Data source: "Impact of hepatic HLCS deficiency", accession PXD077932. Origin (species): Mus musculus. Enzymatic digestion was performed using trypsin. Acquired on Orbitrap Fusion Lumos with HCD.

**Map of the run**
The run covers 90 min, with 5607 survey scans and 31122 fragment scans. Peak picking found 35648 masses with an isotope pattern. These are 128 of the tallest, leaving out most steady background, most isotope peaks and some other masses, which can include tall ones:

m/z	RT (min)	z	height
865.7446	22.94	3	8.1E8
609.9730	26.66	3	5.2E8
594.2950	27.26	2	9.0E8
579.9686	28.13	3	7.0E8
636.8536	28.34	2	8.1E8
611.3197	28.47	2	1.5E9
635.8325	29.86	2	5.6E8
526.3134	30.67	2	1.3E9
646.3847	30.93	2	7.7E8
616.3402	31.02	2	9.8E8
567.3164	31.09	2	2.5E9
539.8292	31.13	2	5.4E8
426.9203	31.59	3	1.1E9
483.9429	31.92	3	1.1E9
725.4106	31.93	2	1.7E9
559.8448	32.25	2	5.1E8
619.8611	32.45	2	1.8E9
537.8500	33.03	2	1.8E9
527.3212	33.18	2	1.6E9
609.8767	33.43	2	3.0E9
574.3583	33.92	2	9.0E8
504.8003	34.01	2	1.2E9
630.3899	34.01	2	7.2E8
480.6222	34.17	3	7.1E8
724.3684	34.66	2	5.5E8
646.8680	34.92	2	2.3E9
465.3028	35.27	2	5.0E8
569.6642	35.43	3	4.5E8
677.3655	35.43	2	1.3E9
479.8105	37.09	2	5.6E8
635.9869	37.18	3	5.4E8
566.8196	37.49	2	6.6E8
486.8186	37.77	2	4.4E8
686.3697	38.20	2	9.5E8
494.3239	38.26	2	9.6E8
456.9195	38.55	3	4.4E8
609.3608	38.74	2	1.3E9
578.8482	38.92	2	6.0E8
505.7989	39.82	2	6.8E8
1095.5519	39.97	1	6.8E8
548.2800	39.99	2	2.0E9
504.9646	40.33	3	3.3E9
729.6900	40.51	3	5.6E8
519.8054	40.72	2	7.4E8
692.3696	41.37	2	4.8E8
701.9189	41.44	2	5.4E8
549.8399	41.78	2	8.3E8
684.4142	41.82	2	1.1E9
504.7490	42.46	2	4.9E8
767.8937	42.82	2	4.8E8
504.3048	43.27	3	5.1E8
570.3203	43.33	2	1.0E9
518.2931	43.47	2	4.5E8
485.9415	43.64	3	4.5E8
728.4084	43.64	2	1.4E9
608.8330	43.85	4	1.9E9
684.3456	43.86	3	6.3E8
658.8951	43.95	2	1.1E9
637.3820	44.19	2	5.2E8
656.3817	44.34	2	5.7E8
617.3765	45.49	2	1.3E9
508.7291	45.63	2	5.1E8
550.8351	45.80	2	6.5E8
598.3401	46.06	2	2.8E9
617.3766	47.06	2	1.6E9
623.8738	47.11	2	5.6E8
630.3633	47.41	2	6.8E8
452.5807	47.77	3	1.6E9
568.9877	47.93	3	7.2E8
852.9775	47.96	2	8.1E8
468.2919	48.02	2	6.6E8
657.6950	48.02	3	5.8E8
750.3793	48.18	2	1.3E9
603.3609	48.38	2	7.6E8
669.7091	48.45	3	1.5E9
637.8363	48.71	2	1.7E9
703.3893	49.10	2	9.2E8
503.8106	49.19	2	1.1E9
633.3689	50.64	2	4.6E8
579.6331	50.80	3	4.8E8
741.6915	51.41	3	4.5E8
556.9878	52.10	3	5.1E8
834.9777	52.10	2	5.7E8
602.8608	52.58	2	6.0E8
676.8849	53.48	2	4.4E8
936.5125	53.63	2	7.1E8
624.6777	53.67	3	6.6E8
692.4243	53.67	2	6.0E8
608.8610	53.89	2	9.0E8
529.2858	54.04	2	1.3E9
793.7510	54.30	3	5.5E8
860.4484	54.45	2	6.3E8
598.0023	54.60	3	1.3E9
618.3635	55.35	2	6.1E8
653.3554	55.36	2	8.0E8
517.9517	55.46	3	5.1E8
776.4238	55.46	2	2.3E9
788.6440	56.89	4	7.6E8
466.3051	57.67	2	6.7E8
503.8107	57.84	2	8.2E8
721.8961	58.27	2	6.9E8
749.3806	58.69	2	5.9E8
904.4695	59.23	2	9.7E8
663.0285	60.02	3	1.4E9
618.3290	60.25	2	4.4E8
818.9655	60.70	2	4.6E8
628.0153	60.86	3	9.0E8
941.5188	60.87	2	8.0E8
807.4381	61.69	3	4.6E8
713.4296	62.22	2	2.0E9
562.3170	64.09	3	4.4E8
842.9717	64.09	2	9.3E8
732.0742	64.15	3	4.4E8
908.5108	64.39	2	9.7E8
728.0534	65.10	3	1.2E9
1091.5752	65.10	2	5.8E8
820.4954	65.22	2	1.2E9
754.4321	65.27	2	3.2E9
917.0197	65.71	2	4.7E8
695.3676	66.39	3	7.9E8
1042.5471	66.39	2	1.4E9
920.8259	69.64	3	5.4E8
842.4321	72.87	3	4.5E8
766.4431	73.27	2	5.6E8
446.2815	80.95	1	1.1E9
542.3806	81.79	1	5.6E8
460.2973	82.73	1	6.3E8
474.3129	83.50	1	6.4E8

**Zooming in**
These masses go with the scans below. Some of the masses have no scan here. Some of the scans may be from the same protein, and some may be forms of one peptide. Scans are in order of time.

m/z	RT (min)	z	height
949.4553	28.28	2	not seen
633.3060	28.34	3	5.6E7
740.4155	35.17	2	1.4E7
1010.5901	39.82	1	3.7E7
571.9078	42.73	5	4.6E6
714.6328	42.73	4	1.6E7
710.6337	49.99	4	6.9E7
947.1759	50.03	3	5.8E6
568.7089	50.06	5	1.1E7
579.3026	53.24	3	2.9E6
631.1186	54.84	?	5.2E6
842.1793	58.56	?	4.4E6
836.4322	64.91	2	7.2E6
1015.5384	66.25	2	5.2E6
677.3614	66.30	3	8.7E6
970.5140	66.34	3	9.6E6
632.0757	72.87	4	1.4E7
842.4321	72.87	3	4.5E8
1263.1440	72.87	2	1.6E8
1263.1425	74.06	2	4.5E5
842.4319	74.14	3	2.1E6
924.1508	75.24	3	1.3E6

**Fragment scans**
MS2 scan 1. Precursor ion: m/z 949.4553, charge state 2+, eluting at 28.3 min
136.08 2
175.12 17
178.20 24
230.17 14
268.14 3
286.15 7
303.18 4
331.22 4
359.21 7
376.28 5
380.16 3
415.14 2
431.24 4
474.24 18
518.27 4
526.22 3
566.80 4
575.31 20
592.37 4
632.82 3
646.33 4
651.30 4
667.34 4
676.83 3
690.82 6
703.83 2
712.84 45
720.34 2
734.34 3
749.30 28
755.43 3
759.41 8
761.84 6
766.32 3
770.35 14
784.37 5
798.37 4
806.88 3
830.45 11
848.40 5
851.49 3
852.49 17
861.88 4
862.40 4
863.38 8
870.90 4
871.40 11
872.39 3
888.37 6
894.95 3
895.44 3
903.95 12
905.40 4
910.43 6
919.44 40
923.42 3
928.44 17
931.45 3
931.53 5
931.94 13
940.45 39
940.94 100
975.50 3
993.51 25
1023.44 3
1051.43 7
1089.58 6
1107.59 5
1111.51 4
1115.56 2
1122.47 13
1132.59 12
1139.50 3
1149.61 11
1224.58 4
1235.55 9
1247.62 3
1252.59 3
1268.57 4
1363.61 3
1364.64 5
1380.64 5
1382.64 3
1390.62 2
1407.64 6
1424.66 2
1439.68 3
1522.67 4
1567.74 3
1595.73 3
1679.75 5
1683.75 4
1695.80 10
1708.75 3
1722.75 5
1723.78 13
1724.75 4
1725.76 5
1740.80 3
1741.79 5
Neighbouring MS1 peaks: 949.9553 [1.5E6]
Possible peptides:
- (+229.16)-EDC(+57.02)DRYALQSQQR | very strong, 99%
Source protein: 3-ketoacyl-CoA thiolase, mitochondrial (Acaa2, Q8BWT1)
What each peak is: 940.94 (precursor-NH3++); 712.84 (y11++); 940.45 (precursor-H2O++); 749.30 (b4+); 993.51 (y8+); 575.31 (y9++); 474.24 (b2+); 175.12 (y1+); 770.35 (y12++); 230.17 (cleaved tag); 1122.47 (b7-NH3+); 1132.59 (y9-NH3+); 1149.61 (y9+); 830.45 (y7+); 1235.55 (b8-NH3+); 759.41 (y6+); 1051.43 (b6-NH3+); 359.21 (b1+); 286.15 (y2-NH3+); 888.37 (b5-NH3+); 690.82 (b9++); 1407.64 (y11-NH3+); 761.84 (y12-NH3++); 1380.64 (b9+); 1522.67 (y12-NH3+); 905.40 (b5+); 518.27 (y4+); 646.33 (y5+); 862.40 (b12++); 331.22 (a1+); 1224.58 (a8+); 798.37 (b11++); 566.80 (y9-NH3++); 303.18 (y2+); 431.24 (y3+); 1111.51 (a7+); 1595.73 (b11+); 1567.74 (a11+); 734.34 (b10++); 1363.61 (b9-NH3+); 526.22 (b6-NH3++); 1252.59 (b8+); 1139.50 (b7+); 975.50 (y8-H2O+); 632.82 (y10++); 1247.62 (y10-NH3+); 1424.66 (y11+); 136.08 (Y immonium); 703.83 (y11-H2O++)

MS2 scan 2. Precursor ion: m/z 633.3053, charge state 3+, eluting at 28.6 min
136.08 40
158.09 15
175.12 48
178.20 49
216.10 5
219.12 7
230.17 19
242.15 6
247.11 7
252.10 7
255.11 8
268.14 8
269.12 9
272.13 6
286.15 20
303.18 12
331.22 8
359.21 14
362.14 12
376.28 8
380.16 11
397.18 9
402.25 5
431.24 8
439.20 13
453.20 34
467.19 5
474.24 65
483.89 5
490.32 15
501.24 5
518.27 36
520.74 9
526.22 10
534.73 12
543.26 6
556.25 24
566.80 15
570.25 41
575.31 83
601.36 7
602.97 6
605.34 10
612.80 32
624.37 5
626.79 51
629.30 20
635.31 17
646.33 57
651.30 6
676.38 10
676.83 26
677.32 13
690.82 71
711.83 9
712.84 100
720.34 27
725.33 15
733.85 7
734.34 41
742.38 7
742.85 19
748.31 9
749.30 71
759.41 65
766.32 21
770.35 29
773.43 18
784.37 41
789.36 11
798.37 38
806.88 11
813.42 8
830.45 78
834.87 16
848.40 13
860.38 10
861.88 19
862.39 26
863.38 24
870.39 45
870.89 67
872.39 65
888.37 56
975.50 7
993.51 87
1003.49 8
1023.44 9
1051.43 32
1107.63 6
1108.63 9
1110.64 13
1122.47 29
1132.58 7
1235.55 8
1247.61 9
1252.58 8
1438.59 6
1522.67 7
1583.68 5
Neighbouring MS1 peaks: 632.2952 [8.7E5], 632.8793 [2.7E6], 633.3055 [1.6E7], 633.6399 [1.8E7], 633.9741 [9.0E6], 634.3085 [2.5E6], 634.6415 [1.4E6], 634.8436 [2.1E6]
The same neutral mass as scan 1, at another charge and at about the same time. Recurring here: that scan's y4+, y5+, y6+, y7+, y8+, y9++, y11++ and y12++.
Possible peptides:
- (+229.16)-EDC(+57.02)DRYALQSQQR | very strong, 99%
Source protein: 3-ketoacyl-CoA thiolase, mitochondrial (Acaa2, Q8BWT1)
What each peak is: 712.84 (y11++); 993.51 (y8+); 575.31 (y9++); 830.45 (y7+); 690.82 (b9++); 749.30 (b4+); 474.24 (b2+); 759.41 (y6+); 646.33 (y5+); 888.37 (b5-NH3+); 626.79 (b8++); 175.12 (y1+); 570.25 (b7++); 734.34 (b10++); 136.08 (Y immonium); 798.37 (b11++); 518.27 (y4+); 453.20 (b5++); 1051.43 (b6-NH3+); 770.35 (y12++); 1122.47 (b7-NH3+); 862.39 (b12++); 286.15 (y2-NH3+); 629.30 (y5-NH3+); 230.17 (cleaved tag); 158.09 (y1-NH3+); 566.80 (y9-NH3++); 725.33 (b10-H2O++); 359.21 (b1+); 303.18 (y2+); 534.73 (b6++); 789.36 (b11-H2O++); 526.22 (b6-NH3++); 1247.61 (y10-NH3+); 331.22 (a1+); 1235.55 (b8-NH3+); 1252.58 (b8+); 813.42 (y7-NH3+); 431.24 (y3+); 975.50 (y8-H2O+); 742.38 (y6-NH3+); 1522.67 (y12-NH3+); 1132.58 (y9-NH3+); 242.15 (LQ internal); 272.13 (DR internal); 216.10 (QS internal); 501.24 (y4-NH3+)

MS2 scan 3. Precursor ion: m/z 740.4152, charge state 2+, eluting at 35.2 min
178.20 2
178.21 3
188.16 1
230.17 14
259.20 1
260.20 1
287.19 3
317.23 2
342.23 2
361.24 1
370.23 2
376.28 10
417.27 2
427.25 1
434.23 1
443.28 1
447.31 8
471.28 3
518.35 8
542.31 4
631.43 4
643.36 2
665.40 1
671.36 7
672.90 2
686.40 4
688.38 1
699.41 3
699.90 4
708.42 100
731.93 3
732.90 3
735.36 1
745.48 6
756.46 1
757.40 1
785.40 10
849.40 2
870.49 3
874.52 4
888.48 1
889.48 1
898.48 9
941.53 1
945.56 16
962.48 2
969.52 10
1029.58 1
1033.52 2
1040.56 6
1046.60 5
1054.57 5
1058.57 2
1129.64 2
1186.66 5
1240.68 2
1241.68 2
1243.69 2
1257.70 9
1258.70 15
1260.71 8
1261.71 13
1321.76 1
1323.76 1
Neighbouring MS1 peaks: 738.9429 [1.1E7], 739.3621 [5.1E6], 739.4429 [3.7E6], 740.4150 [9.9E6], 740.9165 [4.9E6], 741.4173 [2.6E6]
Possible peptides:
- (+229.16)-GM(+15.99)TAENLAAK(+229.16) | very strong, 99%
Source protein: 3-ketoacyl-CoA thiolase, mitochondrial (Acaa2, Q8BWT1)
What each peak is: 708.42 (precursor-CH4SO++); 945.56 (y7+); 230.17 (cleaved tag); 785.40 (b6-CH4SO+); 969.52 (b8-CH4SO+); 376.28 (y1+); 898.48 (b7-CH4SO+); 447.31 (y2+); 518.35 (y3+); 671.36 (b5-CH4SO+); 745.48 (y5+); 1040.56 (b9-CH4SO+); 1046.60 (y8+); 542.31 (b4-CH4SO+); 874.52 (y6+); 631.43 (y4+); 287.19 (b1+); 471.28 (b3-CH4SO+); 370.23 (b2-CH4SO+); 849.40 (b6+); 1129.64 (y9-CH4SO+); 1033.52 (b8+); 962.48 (b7+); 434.23 (b2+); 259.20 (a1+); 1029.58 (y8-NH3+); 735.36 (b5+)

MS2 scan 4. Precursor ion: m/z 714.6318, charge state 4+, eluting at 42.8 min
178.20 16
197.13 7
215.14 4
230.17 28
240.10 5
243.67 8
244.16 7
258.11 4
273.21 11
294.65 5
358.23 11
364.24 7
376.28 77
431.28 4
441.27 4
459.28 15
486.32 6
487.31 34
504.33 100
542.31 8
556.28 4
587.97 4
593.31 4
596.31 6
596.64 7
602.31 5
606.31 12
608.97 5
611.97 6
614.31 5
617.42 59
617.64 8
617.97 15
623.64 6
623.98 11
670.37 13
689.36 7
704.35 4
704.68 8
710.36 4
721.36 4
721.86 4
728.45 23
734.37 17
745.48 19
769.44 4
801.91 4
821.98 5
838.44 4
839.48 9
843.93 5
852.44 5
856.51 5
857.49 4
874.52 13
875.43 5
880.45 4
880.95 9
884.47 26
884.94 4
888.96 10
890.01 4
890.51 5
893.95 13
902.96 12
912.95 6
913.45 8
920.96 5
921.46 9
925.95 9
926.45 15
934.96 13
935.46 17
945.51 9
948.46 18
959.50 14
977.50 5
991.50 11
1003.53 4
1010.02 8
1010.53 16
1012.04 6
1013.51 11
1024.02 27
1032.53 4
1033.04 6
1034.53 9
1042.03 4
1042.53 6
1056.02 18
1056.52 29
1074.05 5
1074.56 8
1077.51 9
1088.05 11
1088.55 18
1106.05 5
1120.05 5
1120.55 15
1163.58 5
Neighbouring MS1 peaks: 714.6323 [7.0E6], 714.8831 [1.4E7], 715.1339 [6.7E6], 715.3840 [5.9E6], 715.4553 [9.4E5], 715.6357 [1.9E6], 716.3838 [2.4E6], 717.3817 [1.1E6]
Possible peptides:
- (+229.16)-QTM(+15.99)QVDEHARPQTTLEQLQK(+229.16) | very strong, 99%
Source protein: 3-ketoacyl-CoA thiolase, mitochondrial (Acaa2, Q8BWT1)
What each peak is: 504.33 (y2+); 376.28 (y1+); 617.42 (y3+); 487.31 (y2-NH3+); 1056.52 (b16++ isotope); 230.17 (cleaved tag); 884.47 (b6-CH4SO+); 728.45 (y4-NH3+); 745.48 (y4+); 1056.02 (b16++); 948.46 (b6+); 935.46 (b14++ isotope); 734.37 (b4+); 926.45 (b14-NH3++); 459.28 (b2+); 874.52 (y5+); 934.96 (b14++); 670.37 (b4-CH4SO+); 606.31 (b3+); 358.23 (b1+); 1013.51 (b7-CH4SO+); 991.50 (b15++); 623.98 (b14+++ isotope); 1077.51 (b7+); 925.95 (b14-H2O++); 704.68 (b16+++ isotope); 542.31 (b3-CH4SO+); 197.13 (TL-H2O internal); 244.16 (y2-NH3++); 623.64 (b14+++); 486.32 (y2-H2O+); 1012.04 (y15++); 1120.05 (b17++); 240.10 (EQ-H2O internal); 890.51 (y13++ isotope); 856.51 (y5-H2O+); 875.43 (b13-H2O++); 704.35 (b16+++); 431.28 (a2+); 857.49 (y5-NH3+); 769.44 (b5-CH4SO+); 215.14 (TL internal); 556.28 (b12+++); 721.86 (b10++ isotope); 721.36 (b10++); 441.27 (b2-H2O+); 1003.53 (y15-NH3++); 258.11 (EQ internal); 890.01 (y13++)

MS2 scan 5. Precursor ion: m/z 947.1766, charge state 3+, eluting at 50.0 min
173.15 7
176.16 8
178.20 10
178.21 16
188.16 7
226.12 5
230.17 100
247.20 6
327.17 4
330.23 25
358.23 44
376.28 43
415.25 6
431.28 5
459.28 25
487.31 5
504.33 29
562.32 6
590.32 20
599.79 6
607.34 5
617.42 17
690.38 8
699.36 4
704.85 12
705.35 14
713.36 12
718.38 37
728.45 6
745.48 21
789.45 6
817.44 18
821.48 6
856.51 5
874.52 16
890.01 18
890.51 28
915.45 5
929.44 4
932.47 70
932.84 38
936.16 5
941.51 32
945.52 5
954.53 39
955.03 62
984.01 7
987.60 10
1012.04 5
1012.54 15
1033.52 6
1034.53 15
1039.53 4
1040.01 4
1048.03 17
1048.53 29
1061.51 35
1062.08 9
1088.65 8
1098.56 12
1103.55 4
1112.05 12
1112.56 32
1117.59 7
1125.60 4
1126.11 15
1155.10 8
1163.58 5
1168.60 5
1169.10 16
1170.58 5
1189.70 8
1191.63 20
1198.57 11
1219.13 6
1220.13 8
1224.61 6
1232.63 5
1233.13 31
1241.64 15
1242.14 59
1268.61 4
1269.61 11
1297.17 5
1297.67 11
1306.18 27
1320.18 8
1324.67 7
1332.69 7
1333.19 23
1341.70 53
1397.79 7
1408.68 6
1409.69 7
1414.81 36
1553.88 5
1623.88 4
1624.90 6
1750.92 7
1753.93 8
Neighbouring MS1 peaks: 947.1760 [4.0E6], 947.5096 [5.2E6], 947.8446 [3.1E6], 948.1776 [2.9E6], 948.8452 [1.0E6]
Relative to scan 4, this peptide measures about 15.99 Da lighter. The peaks in common include scan 4's b2+, y1+, y2+, y3+, y4+, y5+, y13++ and y15++. Moved by the same mass, divided by the ion's charge: that scan's b3+ to 590.32, b4+ to 718.38, b6+ to 932.47, b7+ to 1061.51, b10++ to 713.36.
Possible peptides:
- (+229.16)-QTMQVDEHARPQTTLEQLQK(+229.16) | very strong, 99%
Source protein: 3-ketoacyl-CoA thiolase, mitochondrial (Acaa2, Q8BWT1)
What each peak is: 230.17 (cleaved tag); 932.47 (b6+); 955.03 (y14++ isotope); 358.23 (b1+); 376.28 (y1+); 954.53 (y14++); 718.38 (b4+); 1414.81 (y10+); 1061.51 (b7+); 941.51 (precursor-NH3+++); 1233.13 (y19-NH3++); 504.33 (y2+); 1048.53 (b16++ isotope); 890.51 (y13++ isotope); 330.23 (a1+); 459.28 (b2+); 745.48 (y4+); 590.32 (b3+); 890.01 (y13++); 817.44 (b5+); 617.42 (y3+); 1048.03 (b16++); 874.52 (y5+); 1241.64 (y19++); 705.35 (b10-NH3++ isotope); 713.36 (b10++); 1112.05 (b17++); 704.85 (b10-NH3++); 1269.61 (b9+); 1198.57 (b8+); 987.60 (y6+); 690.38 (a4+); 1189.70 (y8+); 1088.65 (y7+); 1409.69 (b10-NH3+ isotope); 1397.79 (y10-NH3+); 1033.52 (a7+); 599.79 (b8++); 1408.68 (b10-NH3+); 562.32 (a3+); 789.45 (a5+); 821.48 (y12++); 728.45 (y4-NH3+); 487.31 (y2-NH3+); 226.12 (PQ internal); 1012.04 (y15++); 1553.88 (y11-NH3+); 431.28 (a2+); 1168.60 (b18++); 1232.63 (b19++); 856.51 (y5-H2O+); 915.45 (b6-NH3+); 1170.58 (a8+); 945.52 (y14-H2O++); 327.17 (PQT internal); 1103.55 (b17-NH3++); 1125.60 (y17++)

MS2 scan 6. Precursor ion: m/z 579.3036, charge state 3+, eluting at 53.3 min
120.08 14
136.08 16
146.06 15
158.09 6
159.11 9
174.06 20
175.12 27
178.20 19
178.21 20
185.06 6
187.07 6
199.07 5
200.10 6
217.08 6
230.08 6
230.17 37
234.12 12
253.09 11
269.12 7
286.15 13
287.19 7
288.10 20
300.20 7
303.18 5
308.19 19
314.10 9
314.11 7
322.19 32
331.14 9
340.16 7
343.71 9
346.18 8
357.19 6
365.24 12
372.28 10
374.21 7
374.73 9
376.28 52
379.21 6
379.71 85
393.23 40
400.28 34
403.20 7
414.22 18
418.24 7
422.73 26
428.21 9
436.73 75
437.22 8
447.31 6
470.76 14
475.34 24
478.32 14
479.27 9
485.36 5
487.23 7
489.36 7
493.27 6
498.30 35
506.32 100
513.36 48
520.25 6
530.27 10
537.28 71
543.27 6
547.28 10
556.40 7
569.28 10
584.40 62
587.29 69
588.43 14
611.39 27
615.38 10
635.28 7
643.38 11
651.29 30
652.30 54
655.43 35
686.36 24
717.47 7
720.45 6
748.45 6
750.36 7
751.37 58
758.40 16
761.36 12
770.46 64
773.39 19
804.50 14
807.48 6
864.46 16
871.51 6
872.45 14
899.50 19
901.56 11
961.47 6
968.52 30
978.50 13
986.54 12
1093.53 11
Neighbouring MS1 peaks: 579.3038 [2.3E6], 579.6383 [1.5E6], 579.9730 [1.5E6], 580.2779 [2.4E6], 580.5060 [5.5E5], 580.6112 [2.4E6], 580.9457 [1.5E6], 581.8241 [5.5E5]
Possible peptides:
- (+229.16)-YLHDNIVDYAQR | very strong, 99%
Source protein: 5-phosphohydroxy-L-lysine phospho-lyase (Phykpl, Q8R1K4)
What each peak is: 506.32 (b2+); 379.71 (b4++); 436.73 (b5++); 537.28 (y4+); 751.37 (y6+); 652.30 (y5+); 393.23 (b1+); 230.17 (cleaved tag); 322.19 (b3++); 175.12 (y1+); 758.40 (b4+); 864.46 (y7+); 136.08 (Y immonium); 478.32 (a2+); 872.45 (b5+); 286.15 (y2-NH3+); 978.50 (y8+); 365.24 (a1+); 1093.53 (y9+); 643.38 (b3+); 615.38 (a3+); 428.21 (b5-NH3++); 374.21 (y3+); 635.28 (y5-NH3+); 158.09 (y1-NH3+); 493.27 (b6++); 520.25 (y4-NH3+); 961.47 (y8-NH3+); 357.19 (y3-NH3+); 303.18 (y2+)

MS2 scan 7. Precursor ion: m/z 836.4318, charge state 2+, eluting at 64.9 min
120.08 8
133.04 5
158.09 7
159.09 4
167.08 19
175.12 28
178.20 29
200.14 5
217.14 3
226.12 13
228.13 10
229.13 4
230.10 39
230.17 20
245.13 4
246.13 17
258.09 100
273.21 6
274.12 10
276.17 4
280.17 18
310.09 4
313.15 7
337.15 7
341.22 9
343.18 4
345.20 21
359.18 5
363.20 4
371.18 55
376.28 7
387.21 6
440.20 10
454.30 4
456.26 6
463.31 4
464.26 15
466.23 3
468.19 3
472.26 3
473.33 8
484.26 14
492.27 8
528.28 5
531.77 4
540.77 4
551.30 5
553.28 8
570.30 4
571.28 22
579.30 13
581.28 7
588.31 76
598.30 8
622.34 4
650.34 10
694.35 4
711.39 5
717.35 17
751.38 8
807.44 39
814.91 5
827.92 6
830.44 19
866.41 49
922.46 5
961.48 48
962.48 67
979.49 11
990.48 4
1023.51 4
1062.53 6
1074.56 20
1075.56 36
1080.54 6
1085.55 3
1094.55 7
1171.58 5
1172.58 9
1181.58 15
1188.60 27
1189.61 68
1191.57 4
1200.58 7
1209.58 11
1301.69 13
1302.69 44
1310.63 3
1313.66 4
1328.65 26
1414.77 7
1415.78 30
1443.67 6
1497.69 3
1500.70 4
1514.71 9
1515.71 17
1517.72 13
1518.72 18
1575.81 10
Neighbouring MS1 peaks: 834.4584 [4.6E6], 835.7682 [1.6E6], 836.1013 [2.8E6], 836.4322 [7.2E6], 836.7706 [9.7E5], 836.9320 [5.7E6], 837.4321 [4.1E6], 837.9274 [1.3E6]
Possible peptides:
- (+229.16)-DFSATNLTEFAAR | very strong, 99%
Source protein: a variant or close relative of 3-ketoacyl-CoA thiolase, mitochondrial (Acaa2, Q8BWT1)
What each peak is: 961.48 (b7-NH3+); 807.44 (y7+); 175.12 (y1+); 345.20 (b1+); 230.17 (cleaved tag); 464.26 (y4+); 579.30 (b3+); 650.34 (b4+); 120.08 (F immonium); 751.38 (b5+); 492.27 (b2+); 158.09 (y1-NH3+); 1062.53 (b8-NH3+); 827.92 (precursor-NH3++); 551.30 (a3+); 1191.57 (b9-NH3+); 229.13 (y2-NH3+); 694.35 (y6+); 622.34 (a4+); 1310.63 (y12-NH3+)

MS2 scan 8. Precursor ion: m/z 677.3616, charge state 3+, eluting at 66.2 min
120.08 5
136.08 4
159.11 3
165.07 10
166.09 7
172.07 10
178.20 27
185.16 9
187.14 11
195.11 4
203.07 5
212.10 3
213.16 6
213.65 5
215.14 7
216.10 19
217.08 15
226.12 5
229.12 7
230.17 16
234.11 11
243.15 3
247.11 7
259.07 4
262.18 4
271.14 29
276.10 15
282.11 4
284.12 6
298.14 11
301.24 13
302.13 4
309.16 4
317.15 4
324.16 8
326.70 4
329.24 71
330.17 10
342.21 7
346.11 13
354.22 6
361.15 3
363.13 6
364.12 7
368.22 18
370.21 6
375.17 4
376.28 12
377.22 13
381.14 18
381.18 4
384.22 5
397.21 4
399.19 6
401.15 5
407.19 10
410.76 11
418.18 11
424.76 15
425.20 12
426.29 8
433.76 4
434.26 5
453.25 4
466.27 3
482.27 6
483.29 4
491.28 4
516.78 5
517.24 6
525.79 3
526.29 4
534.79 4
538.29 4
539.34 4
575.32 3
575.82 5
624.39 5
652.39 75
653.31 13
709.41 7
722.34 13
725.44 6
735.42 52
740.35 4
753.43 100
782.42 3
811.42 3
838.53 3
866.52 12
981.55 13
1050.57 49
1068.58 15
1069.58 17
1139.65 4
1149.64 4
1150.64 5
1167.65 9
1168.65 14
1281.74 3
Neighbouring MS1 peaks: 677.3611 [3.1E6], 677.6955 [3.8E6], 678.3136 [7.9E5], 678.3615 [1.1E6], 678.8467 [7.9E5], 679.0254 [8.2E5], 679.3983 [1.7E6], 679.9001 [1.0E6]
Possible peptides:
- (+229.16)-VPPETIDSVIVGNVM(+15.99)QS | very strong, 99%
Source protein: 3-ketoacyl-CoA thiolase, mitochondrial (Acaa2, Q8BWT1)
What each peak is: 753.43 (b5+); 652.39 (b4+); 329.24 (b1+); 735.42 (b5-H2O+); 1050.57 (b8-H2O+); 271.14 (VGN internal); 216.10 (y2-H2O+); 381.14 (y3+); 1069.58 (b8+ isotope); 230.17 (cleaved tag); 276.10 (M(+15.99)Q internal); 217.08 (y2-NH3+); 1068.58 (b8+); 1168.65 (b9+ isotope); 301.24 (a1+); 981.55 (b7+); 653.31 (PPETID internal); 866.52 (b6+); 425.20 (PPET internal); 418.18 (GNVM(+15.99) internal); 187.14 (TI-CO internal); 234.11 (y2+); 330.17 (TID internal); 172.07 (GN internal); 1167.65 (b9+); 185.16 (VI-CO internal); 426.29 (b2+); 324.16 (PPE internal); 247.11 (VM(+15.99) internal); 229.12 (ID internal); 364.12 (y3-NH3+); 215.14 (TI internal); 284.12 (DSV-H2O internal); 370.21 (VGNV internal); 363.13 (y3-H2O+); 725.44 (a5+); 213.16 (VI internal); 203.07 (DS internal); 384.22 (IVGN internal); 624.39 (a4+); 1150.64 (b9-H2O+ isotope); 317.15 (y3-CH4SO+); 375.17 (VM(+15.99)Q internal); 195.11 (PP internal); 1139.65 (a9+); 538.29 (PPETI internal); 302.13 (DSV internal); 1149.64 (b9-H2O+); 361.15 (NVM(+15.99) internal); 838.53 (a6+)

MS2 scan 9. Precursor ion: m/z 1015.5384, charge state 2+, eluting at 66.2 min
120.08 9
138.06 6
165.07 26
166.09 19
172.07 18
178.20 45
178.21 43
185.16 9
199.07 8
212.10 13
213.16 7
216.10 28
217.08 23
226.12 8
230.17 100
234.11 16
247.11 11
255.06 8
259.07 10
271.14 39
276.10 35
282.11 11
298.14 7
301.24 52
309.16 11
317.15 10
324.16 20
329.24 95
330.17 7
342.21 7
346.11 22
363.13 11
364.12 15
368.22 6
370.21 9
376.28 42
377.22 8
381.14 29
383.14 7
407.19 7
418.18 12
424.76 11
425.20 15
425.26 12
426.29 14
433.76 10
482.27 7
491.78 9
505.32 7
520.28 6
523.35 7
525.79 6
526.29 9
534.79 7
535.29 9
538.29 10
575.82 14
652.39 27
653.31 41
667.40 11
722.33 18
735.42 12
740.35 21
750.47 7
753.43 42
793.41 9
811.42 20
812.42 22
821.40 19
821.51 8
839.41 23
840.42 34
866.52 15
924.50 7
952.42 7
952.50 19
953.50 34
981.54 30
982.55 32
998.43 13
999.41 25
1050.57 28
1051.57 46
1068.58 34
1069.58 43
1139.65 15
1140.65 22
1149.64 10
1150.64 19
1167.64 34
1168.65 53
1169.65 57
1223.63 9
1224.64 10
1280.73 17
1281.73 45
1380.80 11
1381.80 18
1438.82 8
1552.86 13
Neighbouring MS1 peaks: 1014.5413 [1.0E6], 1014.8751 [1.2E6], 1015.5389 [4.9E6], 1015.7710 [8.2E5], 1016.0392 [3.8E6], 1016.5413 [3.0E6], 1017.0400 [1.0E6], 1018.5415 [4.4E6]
The same neutral mass as scan 8, at another charge and at about the same time. Shared peaks include that scan's b4+, b5+, b6+, b7+, b8+, b9+, y2+ and y3+.
Possible peptides:
- (+229.16)-VPPETIDSVIVGNVM(+15.99)QS | very strong, 99%
Source protein: 3-ketoacyl-CoA thiolase, mitochondrial (Acaa2, Q8BWT1)
What each peak is: 230.17 (cleaved tag); 329.24 (b1+); 301.24 (a1+); 1069.58 (b8+ isotope); 753.43 (b5+); 653.31 (PPETID internal); 271.14 (VGN internal); 1167.64 (b9+); 1068.58 (b8+); 982.55 (b7+ isotope); 981.54 (b7+); 381.14 (y3+); 1050.57 (b8-H2O+); 216.10 (y2-H2O+); 652.39 (b4+); 217.08 (y2-NH3+); 324.16 (PPE internal); 1280.73 (b10+); 234.11 (y2+); 364.12 (y3-NH3+); 425.20 (PPET internal); 1139.65 (a9+); 866.52 (b6+); 426.29 (b2+); 735.42 (b5-H2O+); 418.18 (GNVM(+15.99) internal); 363.13 (y3-H2O+); 317.15 (y3-CH4SO+); 1149.64 (b9-H2O+); 538.29 (PPETI internal); 370.21 (VGNV internal); 523.35 (b3+); 330.17 (TID internal)

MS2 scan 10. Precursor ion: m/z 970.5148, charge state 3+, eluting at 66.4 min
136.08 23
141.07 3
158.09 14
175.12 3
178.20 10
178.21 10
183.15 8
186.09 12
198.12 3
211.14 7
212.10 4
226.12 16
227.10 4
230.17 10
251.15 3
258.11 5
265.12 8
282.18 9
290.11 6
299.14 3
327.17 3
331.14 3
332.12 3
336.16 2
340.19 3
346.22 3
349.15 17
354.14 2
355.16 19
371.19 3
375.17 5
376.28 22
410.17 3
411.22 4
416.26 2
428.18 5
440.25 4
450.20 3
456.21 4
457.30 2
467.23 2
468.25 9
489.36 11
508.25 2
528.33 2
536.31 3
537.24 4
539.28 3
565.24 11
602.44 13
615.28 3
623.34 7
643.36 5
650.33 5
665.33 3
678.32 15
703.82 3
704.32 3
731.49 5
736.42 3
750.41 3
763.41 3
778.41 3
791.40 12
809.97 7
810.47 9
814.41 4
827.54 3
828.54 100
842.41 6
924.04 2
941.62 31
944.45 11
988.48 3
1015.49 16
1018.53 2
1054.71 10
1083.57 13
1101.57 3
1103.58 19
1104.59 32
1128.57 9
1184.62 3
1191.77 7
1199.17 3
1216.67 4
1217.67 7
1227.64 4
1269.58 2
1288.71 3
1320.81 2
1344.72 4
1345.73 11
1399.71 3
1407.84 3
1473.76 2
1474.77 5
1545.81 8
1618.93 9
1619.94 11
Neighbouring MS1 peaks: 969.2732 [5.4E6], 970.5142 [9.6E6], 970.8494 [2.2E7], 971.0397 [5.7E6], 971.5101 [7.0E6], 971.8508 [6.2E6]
Possible peptides:
- NAYTPQEIM(+15.99)GGIPNSEHLLPELLK(+229.16) | strong, 95%
Source protein: N-acetylgalactosamine-6-sulfatase (Galns, Q571E4)
What each peak is: 828.54 (y5+); 941.62 (y6+); 136.08 (Y immonium); 376.28 (y1+); 355.16 (PQE internal); 349.15 (b3+); 678.32 (PNSEHL internal); 158.09 (a2+); 602.44 (y3+); 186.09 (b2+); 565.24 (PNSEH internal); 489.36 (y2+); 1619.94 (y12+ isotope); 1054.71 (y7+); 230.17 (cleaved tag); 810.47 (y12++ isotope); 468.25 (PQEI internal); 1618.93 (y12+); 1191.77 (y8+); 809.97 (y12++); 375.17 (IM(+15.99)GG internal); 428.18 (PNSE internal); 731.49 (y4+); 456.21 (TPQE internal); 332.12 (b3-NH3+); 327.17 (TPQ internal); 340.19 (LPE internal); 615.28 (PQEIM(+15.99) internal); 1407.84 (y10+); 371.19 (QEI internal); 450.20 (b4+); 331.14 (b3-H2O+); 299.14 (PNS internal); 336.16 (AYT internal); 467.23 (SEHL internal); 1320.81 (y9+); 354.14 (SEH internal)

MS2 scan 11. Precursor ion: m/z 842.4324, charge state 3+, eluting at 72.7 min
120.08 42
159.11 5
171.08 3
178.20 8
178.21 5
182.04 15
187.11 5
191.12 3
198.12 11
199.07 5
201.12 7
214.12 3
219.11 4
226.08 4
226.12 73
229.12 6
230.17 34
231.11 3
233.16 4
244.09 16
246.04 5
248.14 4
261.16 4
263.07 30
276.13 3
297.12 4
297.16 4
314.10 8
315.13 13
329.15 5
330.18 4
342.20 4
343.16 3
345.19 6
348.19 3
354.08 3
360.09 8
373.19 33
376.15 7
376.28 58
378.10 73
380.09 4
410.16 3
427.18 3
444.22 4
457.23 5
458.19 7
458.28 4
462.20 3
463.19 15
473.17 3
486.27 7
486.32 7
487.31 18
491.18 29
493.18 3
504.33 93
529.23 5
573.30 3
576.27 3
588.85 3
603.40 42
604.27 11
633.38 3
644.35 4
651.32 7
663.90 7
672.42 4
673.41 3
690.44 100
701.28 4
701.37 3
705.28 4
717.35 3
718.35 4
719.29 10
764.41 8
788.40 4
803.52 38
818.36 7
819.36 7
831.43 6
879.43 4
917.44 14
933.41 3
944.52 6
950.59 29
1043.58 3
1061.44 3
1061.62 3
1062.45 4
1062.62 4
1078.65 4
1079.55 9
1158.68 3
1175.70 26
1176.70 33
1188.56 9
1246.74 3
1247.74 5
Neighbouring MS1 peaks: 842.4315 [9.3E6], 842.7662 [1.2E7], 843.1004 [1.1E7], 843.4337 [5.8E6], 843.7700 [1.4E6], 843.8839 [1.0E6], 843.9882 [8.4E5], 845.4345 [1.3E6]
Possible peptides:
- DM(+15.99)DLIDVNEAFAPQFLSVQK(+229.16) | very strong, 99%
Source protein: 3-ketoacyl-CoA thiolase, mitochondrial (Acaa2, Q8BWT1)
What each peak is: 690.44 (y4+); 504.33 (y2+); 226.12 (PQ internal); 378.10 (b3+); 376.28 (y1+); 120.08 (F immonium); 603.40 (y3+); 803.52 (y5+); 230.17 (cleaved tag); 1176.70 (y8+ isotope); 373.19 (PQF internal); 263.07 (b2+); 950.59 (y6+); 491.18 (b4+); 1175.70 (y8+); 487.31 (y2-NH3+); 244.09 (NE internal); 463.19 (a4+); 315.13 (NEA internal); 604.27 (b5+); 198.12 (PQ-CO internal); 719.29 (b6+); 314.10 (b3-CH4SO+); 360.09 (b3-H2O+); 486.32 (y2-H2O+); 486.27 (PQFL internal); 201.12 (LS internal); 458.19 (DVNE internal); 376.15 (M(+15.99)DL internal); 818.36 (b7+); 229.12 (DL internal); 329.15 (DVN internal); 187.11 (SV internal); 199.07 (b2-CH4SO+); 159.11 (SV-CO internal); 457.23 (DLID internal); 233.16 (FL-CO internal); 297.16 (APQ internal); 672.42 (y4-H2O+); 226.08 (NE-H2O internal); 1078.65 (y7+); 342.20 (DLI internal); 444.22 (FAPQ internal); 701.28 (b6-H2O+); 297.12 (NEA-H2O internal); 330.18 (FLS-H2O internal); 261.16 (FL internal); 219.11 (AF internal); 248.14 (QF-CO internal); 1062.45 (b9+ isotope); 576.27 (a5+); 1061.44 (b9+); 573.30 (PQFLS internal); 1061.62 (y7-NH3+); 1158.68 (y8-NH3+); 276.13 (QF internal); 427.18 (b4-CH4SO+); 348.19 (FLS internal); 1246.74 (y9+); 214.12 (VN internal); 191.12 (AF-CO internal); 343.16 (VNE internal); 473.17 (b4-H2O+); 462.20 (NEAF internal); 673.41 (y4-NH3+)

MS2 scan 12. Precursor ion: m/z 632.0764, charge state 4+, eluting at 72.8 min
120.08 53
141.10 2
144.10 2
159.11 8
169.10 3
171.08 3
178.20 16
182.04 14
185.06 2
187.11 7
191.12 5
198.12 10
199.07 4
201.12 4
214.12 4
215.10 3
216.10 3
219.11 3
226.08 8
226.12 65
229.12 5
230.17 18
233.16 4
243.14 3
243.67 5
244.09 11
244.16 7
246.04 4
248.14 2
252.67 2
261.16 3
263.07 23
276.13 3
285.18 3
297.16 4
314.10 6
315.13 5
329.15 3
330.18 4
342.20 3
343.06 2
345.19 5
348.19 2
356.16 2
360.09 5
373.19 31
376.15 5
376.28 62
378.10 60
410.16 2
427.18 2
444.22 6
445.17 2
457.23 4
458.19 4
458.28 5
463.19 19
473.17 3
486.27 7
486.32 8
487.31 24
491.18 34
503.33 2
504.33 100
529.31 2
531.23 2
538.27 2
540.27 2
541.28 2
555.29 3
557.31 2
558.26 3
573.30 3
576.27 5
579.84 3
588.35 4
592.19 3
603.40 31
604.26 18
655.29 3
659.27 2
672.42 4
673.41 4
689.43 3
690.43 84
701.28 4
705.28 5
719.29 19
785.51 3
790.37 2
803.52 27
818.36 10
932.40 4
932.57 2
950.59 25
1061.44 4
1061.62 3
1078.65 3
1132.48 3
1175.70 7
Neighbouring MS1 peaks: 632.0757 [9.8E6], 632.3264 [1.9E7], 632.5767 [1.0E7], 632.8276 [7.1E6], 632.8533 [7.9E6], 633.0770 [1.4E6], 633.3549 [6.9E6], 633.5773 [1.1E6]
The same neutral mass as scan 11, in a different charge state and at about the same time. The peaks in common include that scan's y1+, y2+, y3+, y4+, y5+, y6+, y7+ and y8+.
Possible peptides:
- DM(+15.99)DLIDVNEAFAPQFLSVQK(+229.16) | very strong, 99%
Source protein: 3-ketoacyl-CoA thiolase, mitochondrial (Acaa2, Q8BWT1)
What each peak is: 504.33 (y2+); 690.43 (y4+); 226.12 (PQ internal); 376.28 (y1+); 378.10 (b3+); 120.08 (F immonium); 491.18 (b4+); 603.40 (y3+); 373.19 (PQF internal); 803.52 (y5+); 950.59 (y6+); 487.31 (y2-NH3+); 263.07 (b2+); 463.19 (a4+); 719.29 (b6+); 230.17 (cleaved tag); 604.26 (b5+); 244.09 (NE internal); 198.12 (PQ-CO internal); 818.36 (b7+); 159.11 (SV-CO internal); 486.32 (y2-H2O+); 226.08 (NE-H2O internal); 187.11 (SV internal); 244.16 (y2-NH3++); 486.27 (PQFL internal); 1175.70 (y8+); 444.22 (FAPQ internal); 314.10 (b3-CH4SO+); 191.12 (AF-CO internal); 360.09 (b3-H2O+); 315.13 (NEA internal); 229.12 (DL internal); 576.27 (a5+); 376.15 (M(+15.99)DL internal); 701.28 (b6-H2O+); 457.23 (DLID internal); 297.16 (APQ internal); 201.12 (LS internal); 673.41 (y4-NH3+); 458.19 (DVNE internal); 588.35 (y8++); 672.42 (y4-H2O+); 932.40 (b8+); 199.07 (b2-CH4SO+); 214.12 (VN internal); 1061.44 (b9+); 233.16 (FL-CO internal); 330.18 (FLS-H2O internal); 216.10 (NE-CO internal); 219.11 (AF internal); 329.15 (DVN internal); 215.10 (DV internal); 169.10 (AP internal); 342.20 (DLI internal); 1061.62 (y7-NH3+); 785.51 (y5-H2O+); 473.17 (b4-H2O+); 655.29 (b6-CH4SO+); 573.30 (PQFLS internal); 261.16 (FL internal); 1078.65 (y7+); 579.84 (y8-NH3++); 1132.48 (b10+); 276.13 (QF internal); 252.67 (y2++); 248.14 (QF-CO internal); 141.10 (AP-CO internal); 790.37 (a7+); 540.27 (b5-CH4SO+); 932.57 (y6-H2O+); 348.19 (FLS internal); 427.18 (b4-CH4SO+)

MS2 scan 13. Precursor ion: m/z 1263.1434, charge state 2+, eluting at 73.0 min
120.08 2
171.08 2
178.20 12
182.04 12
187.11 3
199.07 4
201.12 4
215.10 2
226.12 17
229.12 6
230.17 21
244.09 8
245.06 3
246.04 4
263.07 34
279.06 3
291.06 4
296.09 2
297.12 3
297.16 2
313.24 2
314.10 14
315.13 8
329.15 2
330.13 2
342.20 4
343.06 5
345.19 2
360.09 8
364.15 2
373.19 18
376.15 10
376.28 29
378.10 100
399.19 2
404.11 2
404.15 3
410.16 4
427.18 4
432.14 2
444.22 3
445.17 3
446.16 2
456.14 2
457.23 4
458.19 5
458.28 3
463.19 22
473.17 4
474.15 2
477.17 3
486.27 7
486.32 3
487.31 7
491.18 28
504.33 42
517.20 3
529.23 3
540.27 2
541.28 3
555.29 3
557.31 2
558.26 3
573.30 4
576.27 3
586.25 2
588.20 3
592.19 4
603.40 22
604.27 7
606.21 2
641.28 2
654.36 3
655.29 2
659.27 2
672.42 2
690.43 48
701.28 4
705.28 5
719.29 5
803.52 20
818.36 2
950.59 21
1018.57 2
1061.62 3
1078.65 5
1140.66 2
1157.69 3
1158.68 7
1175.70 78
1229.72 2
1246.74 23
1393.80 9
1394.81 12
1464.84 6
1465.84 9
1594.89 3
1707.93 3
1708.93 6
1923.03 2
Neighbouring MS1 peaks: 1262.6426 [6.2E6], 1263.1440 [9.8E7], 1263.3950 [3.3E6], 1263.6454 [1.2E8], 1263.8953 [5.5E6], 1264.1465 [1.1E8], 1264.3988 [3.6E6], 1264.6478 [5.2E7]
The same neutral mass as scan 11, in a different charge state and at about the same time. Shared peaks include that scan's y2+, y3+, y4+, y5+, y6+, y7+, y8+ and y9+.
Possible peptides:
- DM(+15.99)DLIDVNEAFAPQFLSVQK(+229.16) | very strong, 99%
Source protein: 3-ketoacyl-CoA thiolase, mitochondrial (Acaa2, Q8BWT1)
What each peak is: 378.10 (b3+); 1175.70 (y8+); 690.43 (y4+); 504.33 (y2+); 263.07 (b2+); 376.28 (y1+); 491.18 (b4+); 1246.74 (y9+); 463.19 (a4+); 603.40 (y3+); 230.17 (cleaved tag); 950.59 (y6+); 803.52 (y5+); 373.19 (PQF internal); 226.12 (PQ internal); 314.10 (b3-CH4SO+); 1394.81 (y10+ isotope); 376.15 (M(+15.99)DL internal); 1393.80 (y10+); 1465.84 (y11+ isotope); 360.09 (b3-H2O+); 244.09 (NE internal); 315.13 (NEA internal); 487.31 (y2-NH3+); 604.27 (b5+); 486.27 (PQFL internal); 1158.68 (y8-NH3+); 229.12 (DL internal); 1464.84 (y11+); 1708.93 (y13+ isotope); 1078.65 (y7+); 458.19 (DVNE internal); 719.29 (b6+); 201.12 (LS internal); 342.20 (DLI internal); 457.23 (DLID internal); 199.07 (b2-CH4SO+); 573.30 (PQFLS internal); 701.28 (b6-H2O+); 427.18 (b4-CH4SO+); 473.17 (b4-H2O+); 576.27 (a5+); 1157.69 (y8-H2O+); 1061.62 (y7-NH3+); 187.11 (SV internal); 297.12 (NEA-H2O internal); 1707.93 (y13+); 444.22 (FAPQ internal); 245.06 (b2-H2O+); 486.32 (y2-H2O+); 818.36 (b7+); 672.42 (y4-H2O+); 329.15 (DVN internal); 586.25 (b5-H2O+); 540.27 (b5-CH4SO+); 120.08 (F immonium); 215.10 (DV internal); 655.29 (b6-CH4SO+); 297.16 (APQ internal)

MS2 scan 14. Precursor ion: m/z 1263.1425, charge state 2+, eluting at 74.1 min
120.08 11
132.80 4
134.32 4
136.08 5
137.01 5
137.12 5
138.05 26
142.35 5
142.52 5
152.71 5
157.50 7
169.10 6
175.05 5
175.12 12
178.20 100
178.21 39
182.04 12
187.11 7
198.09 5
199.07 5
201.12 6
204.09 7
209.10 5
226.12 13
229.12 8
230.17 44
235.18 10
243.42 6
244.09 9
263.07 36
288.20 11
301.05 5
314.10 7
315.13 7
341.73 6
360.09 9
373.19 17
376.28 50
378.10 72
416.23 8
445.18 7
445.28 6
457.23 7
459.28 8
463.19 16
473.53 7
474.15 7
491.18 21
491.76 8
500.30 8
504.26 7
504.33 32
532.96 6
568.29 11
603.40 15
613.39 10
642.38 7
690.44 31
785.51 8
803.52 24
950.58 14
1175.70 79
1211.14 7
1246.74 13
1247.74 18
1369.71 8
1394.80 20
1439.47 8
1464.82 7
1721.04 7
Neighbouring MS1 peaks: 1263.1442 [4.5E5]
Same precursor as scan 13. Shared peaks include that scan's y1+, y2+, y3+, y4+, y5+, y6+, y8+ and y9+.
Possible peptides:
- DM(+15.99)DLIDVNEAFAPQFLSVQK(+229.16) | very strong, 99%
Source protein: 3-ketoacyl-CoA thiolase, mitochondrial (Acaa2, Q8BWT1)
What each peak is: 1175.70 (y8+); 378.10 (b3+); 376.28 (y1+); 230.17 (cleaved tag); 263.07 (b2+); 504.33 (y2+); 690.44 (y4+); 803.52 (y5+); 491.18 (b4+); 1247.74 (y9+ isotope); 373.19 (PQF internal); 463.19 (a4+); 603.40 (y3+); 950.58 (y6+); 226.12 (PQ internal); 1246.74 (y9+); 120.08 (F immonium); 244.09 (NE internal); 360.09 (b3-H2O+); 785.51 (y5-H2O+); 229.12 (DL internal); 457.23 (DLID internal); 314.10 (b3-CH4SO+); 315.13 (NEA internal); 187.11 (SV internal); 201.12 (LS internal); 169.10 (AP internal); 199.07 (b2-CH4SO+)

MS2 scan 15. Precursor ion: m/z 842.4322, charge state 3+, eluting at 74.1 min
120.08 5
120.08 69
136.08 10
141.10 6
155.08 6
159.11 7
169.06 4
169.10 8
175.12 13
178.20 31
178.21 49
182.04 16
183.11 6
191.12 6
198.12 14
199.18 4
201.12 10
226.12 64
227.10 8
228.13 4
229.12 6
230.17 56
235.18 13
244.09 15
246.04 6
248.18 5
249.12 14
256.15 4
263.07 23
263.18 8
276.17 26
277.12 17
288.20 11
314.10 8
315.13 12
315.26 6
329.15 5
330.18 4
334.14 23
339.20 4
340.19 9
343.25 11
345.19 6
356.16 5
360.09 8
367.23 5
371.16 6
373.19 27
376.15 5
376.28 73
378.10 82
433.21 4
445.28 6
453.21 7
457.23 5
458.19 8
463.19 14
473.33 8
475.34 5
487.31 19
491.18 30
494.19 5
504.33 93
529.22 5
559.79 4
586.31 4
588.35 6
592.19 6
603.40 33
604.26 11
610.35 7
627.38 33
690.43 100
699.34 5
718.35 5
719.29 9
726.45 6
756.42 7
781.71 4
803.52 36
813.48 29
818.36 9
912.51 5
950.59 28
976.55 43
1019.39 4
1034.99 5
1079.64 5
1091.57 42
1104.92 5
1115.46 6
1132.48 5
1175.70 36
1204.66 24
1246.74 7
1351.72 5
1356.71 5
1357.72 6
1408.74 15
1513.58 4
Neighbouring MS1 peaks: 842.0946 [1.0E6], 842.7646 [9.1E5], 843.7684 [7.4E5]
The same precursor as scan 11. The peaks in common include scan 11's y1+, y2+, y3+, y4+, y5+, y6+, y8+ and y9+.
Possible peptides:
- DM(+15.99)DLIDVNEAFAPQFLSVQK(+229.16) | very strong, 99%
Source protein: 3-ketoacyl-CoA thiolase, mitochondrial (Acaa2, Q8BWT1)
What each peak is: 690.43 (y4+); 504.33 (y2+); 378.10 (b3+); 376.28 (y1+); 120.08 (F immonium); 226.12 (PQ internal); 230.17 (cleaved tag); 1175.70 (y8+); 803.52 (y5+); 603.40 (y3+); 491.18 (b4+); 950.59 (y6+); 373.19 (PQF internal); 263.07 (b2+); 487.31 (y2-NH3+); 244.09 (NE internal); 198.12 (PQ-CO internal); 463.19 (a4+); 315.13 (NEA internal); 604.26 (b5+); 201.12 (LS internal); 818.36 (b7+); 719.29 (b6+); 169.10 (AP internal); 314.10 (b3-CH4SO+); 360.09 (b3-H2O+); 458.19 (DVNE internal); 1246.74 (y9+); 588.35 (y8++); 183.11 (LS-H2O internal); 1115.46 (b10-NH3+); 141.10 (AP-CO internal); 229.12 (DL internal); 329.15 (DVN internal); 376.15 (M(+15.99)DL internal); 1132.48 (b10+); 457.23 (DLID internal); 228.13 (VQ internal)

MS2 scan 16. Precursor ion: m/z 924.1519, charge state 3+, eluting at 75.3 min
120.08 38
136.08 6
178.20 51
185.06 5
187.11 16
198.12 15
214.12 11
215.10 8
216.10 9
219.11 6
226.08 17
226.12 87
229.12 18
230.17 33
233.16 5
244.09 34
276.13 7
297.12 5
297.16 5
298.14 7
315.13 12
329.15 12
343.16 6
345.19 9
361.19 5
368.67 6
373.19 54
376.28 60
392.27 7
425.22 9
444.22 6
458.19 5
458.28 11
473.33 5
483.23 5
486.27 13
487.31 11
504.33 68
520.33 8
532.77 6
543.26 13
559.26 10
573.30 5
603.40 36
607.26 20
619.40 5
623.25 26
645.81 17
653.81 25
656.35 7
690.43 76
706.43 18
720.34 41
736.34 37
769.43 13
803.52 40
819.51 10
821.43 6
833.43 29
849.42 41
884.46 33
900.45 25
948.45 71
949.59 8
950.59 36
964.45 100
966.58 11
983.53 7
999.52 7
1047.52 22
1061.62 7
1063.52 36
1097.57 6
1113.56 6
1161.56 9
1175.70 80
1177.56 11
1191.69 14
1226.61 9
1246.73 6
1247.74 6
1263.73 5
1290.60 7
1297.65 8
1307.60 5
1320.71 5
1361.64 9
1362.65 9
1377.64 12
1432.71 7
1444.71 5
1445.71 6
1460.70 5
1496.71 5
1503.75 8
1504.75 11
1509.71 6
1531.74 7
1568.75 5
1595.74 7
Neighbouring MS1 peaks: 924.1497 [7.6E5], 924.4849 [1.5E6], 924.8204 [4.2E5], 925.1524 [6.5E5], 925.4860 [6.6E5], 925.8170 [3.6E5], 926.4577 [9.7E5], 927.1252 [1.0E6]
Relative to scan 12, the neutral mass is about 245.16 Da heavier. Recurring here: that scan's y1+, y2+, y3+, y4+, y5+, y6+ and y8+. Shifted by that mass: that scan's b3+ to 623.25, b4+ to 736.34, b5+ to 849.42, b6+ to 964.45, b7+ to 1063.52.
Possible peptides:
- (+229.16)-DM(+31.99)DLIDVNEAFAPQFLSVQK(+229.16) | strong, 90%
Source protein: 3-ketoacyl-CoA thiolase, mitochondrial (Acaa2, Q8BWT1)
What each peak is: 964.45 (b6+); 226.12 (PQ internal); 1175.70 (y8+); 690.43 (y4+); 504.33 (y2+); 376.28 (y1+); 373.19 (PQF internal); 849.42 (b5+); 803.52 (y5+); 120.08 (F immonium); 736.34 (b4+); 1063.52 (b7+); 603.40 (y3+); 950.59 (y6+); 244.09 (NE internal); 230.17 (cleaved tag); 623.25 (b3+); 229.12 (DL internal); 226.08 (NE-H2O internal); 187.11 (SV internal); 198.12 (PQ-CO internal); 486.27 (PQFL internal); 315.13 (NEA internal); 1377.64 (b10+); 329.15 (DVN internal); 487.31 (y2-NH3+); 214.12 (VN internal); 1177.56 (b8+); 345.19 (b1+); 216.10 (NE-CO internal); 215.10 (DV internal); 1595.74 (b12+); 276.13 (QF internal); 1061.62 (y7-NH3+); 219.11 (AF internal); 444.22 (FAPQ internal); 1247.74 (y9+ isotope); 1246.73 (y9+); 343.16 (VNE internal); 821.43 (a5+); 458.19 (DVNE internal); 297.16 (APQ internal); 297.12 (NEA-H2O internal); 573.30 (PQFLS internal)

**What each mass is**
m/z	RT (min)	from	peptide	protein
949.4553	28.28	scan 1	(+229.16)-EDC(+57.02)DRYALQSQQR	Acaa2
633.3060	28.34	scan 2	(+229.16)-EDC(+57.02)DRYALQSQQR	Acaa2
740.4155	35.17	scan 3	(+229.16)-GM(+15.99)TAENLAAK(+229.16)	Acaa2
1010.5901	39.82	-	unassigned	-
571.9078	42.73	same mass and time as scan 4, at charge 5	(+229.16)-QTM(+15.99)QVDEHARPQTTLEQLQK(+229.16)	Acaa2
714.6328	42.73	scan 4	(+229.16)-QTM(+15.99)QVDEHARPQTTLEQLQK(+229.16)	Acaa2
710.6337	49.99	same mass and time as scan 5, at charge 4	(+229.16)-QTMQVDEHARPQTTLEQLQK(+229.16)	Acaa2
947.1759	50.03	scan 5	(+229.16)-QTMQVDEHARPQTTLEQLQK(+229.16)	Acaa2
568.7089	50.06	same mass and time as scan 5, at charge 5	(+229.16)-QTMQVDEHARPQTTLEQLQK(+229.16)	Acaa2
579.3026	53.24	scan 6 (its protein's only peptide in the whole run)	(+229.16)-YLHDNIVDYAQR	Phykpl (rests on one peptide)
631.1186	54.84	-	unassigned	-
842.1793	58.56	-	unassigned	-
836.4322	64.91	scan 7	(+229.16)-DFSATNLTEFAAR	a variant or close relative of Acaa2
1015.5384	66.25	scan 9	(+229.16)-VPPETIDSVIVGNVM(+15.99)QS	Acaa2
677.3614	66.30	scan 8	(+229.16)-VPPETIDSVIVGNVM(+15.99)QS	Acaa2
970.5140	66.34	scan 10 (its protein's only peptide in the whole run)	NAYTPQEIM(+15.99)GGIPNSEHLLPELLK(+229.16)	Galns (rests on one peptide)
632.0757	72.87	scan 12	DM(+15.99)DLIDVNEAFAPQFLSVQK(+229.16)	Acaa2
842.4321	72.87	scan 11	DM(+15.99)DLIDVNEAFAPQFLSVQK(+229.16)	Acaa2
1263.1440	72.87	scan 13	DM(+15.99)DLIDVNEAFAPQFLSVQK(+229.16)	Acaa2
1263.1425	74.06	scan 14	DM(+15.99)DLIDVNEAFAPQFLSVQK(+229.16)	Acaa2
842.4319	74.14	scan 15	DM(+15.99)DLIDVNEAFAPQFLSVQK(+229.16)	Acaa2
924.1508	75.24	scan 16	(+229.16)-DM(+31.99)DLIDVNEAFAPQFLSVQK(+229.16)	Acaa2

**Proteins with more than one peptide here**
- Scans 1, 2, 3, 4, 5, 7, 8, 9, 11, 12, 13, 14, 15 and 16: 6 peptides of 3-ketoacyl-CoA thiolase, mitochondrial (Acaa2, Q8BWT1) or of its close relatives.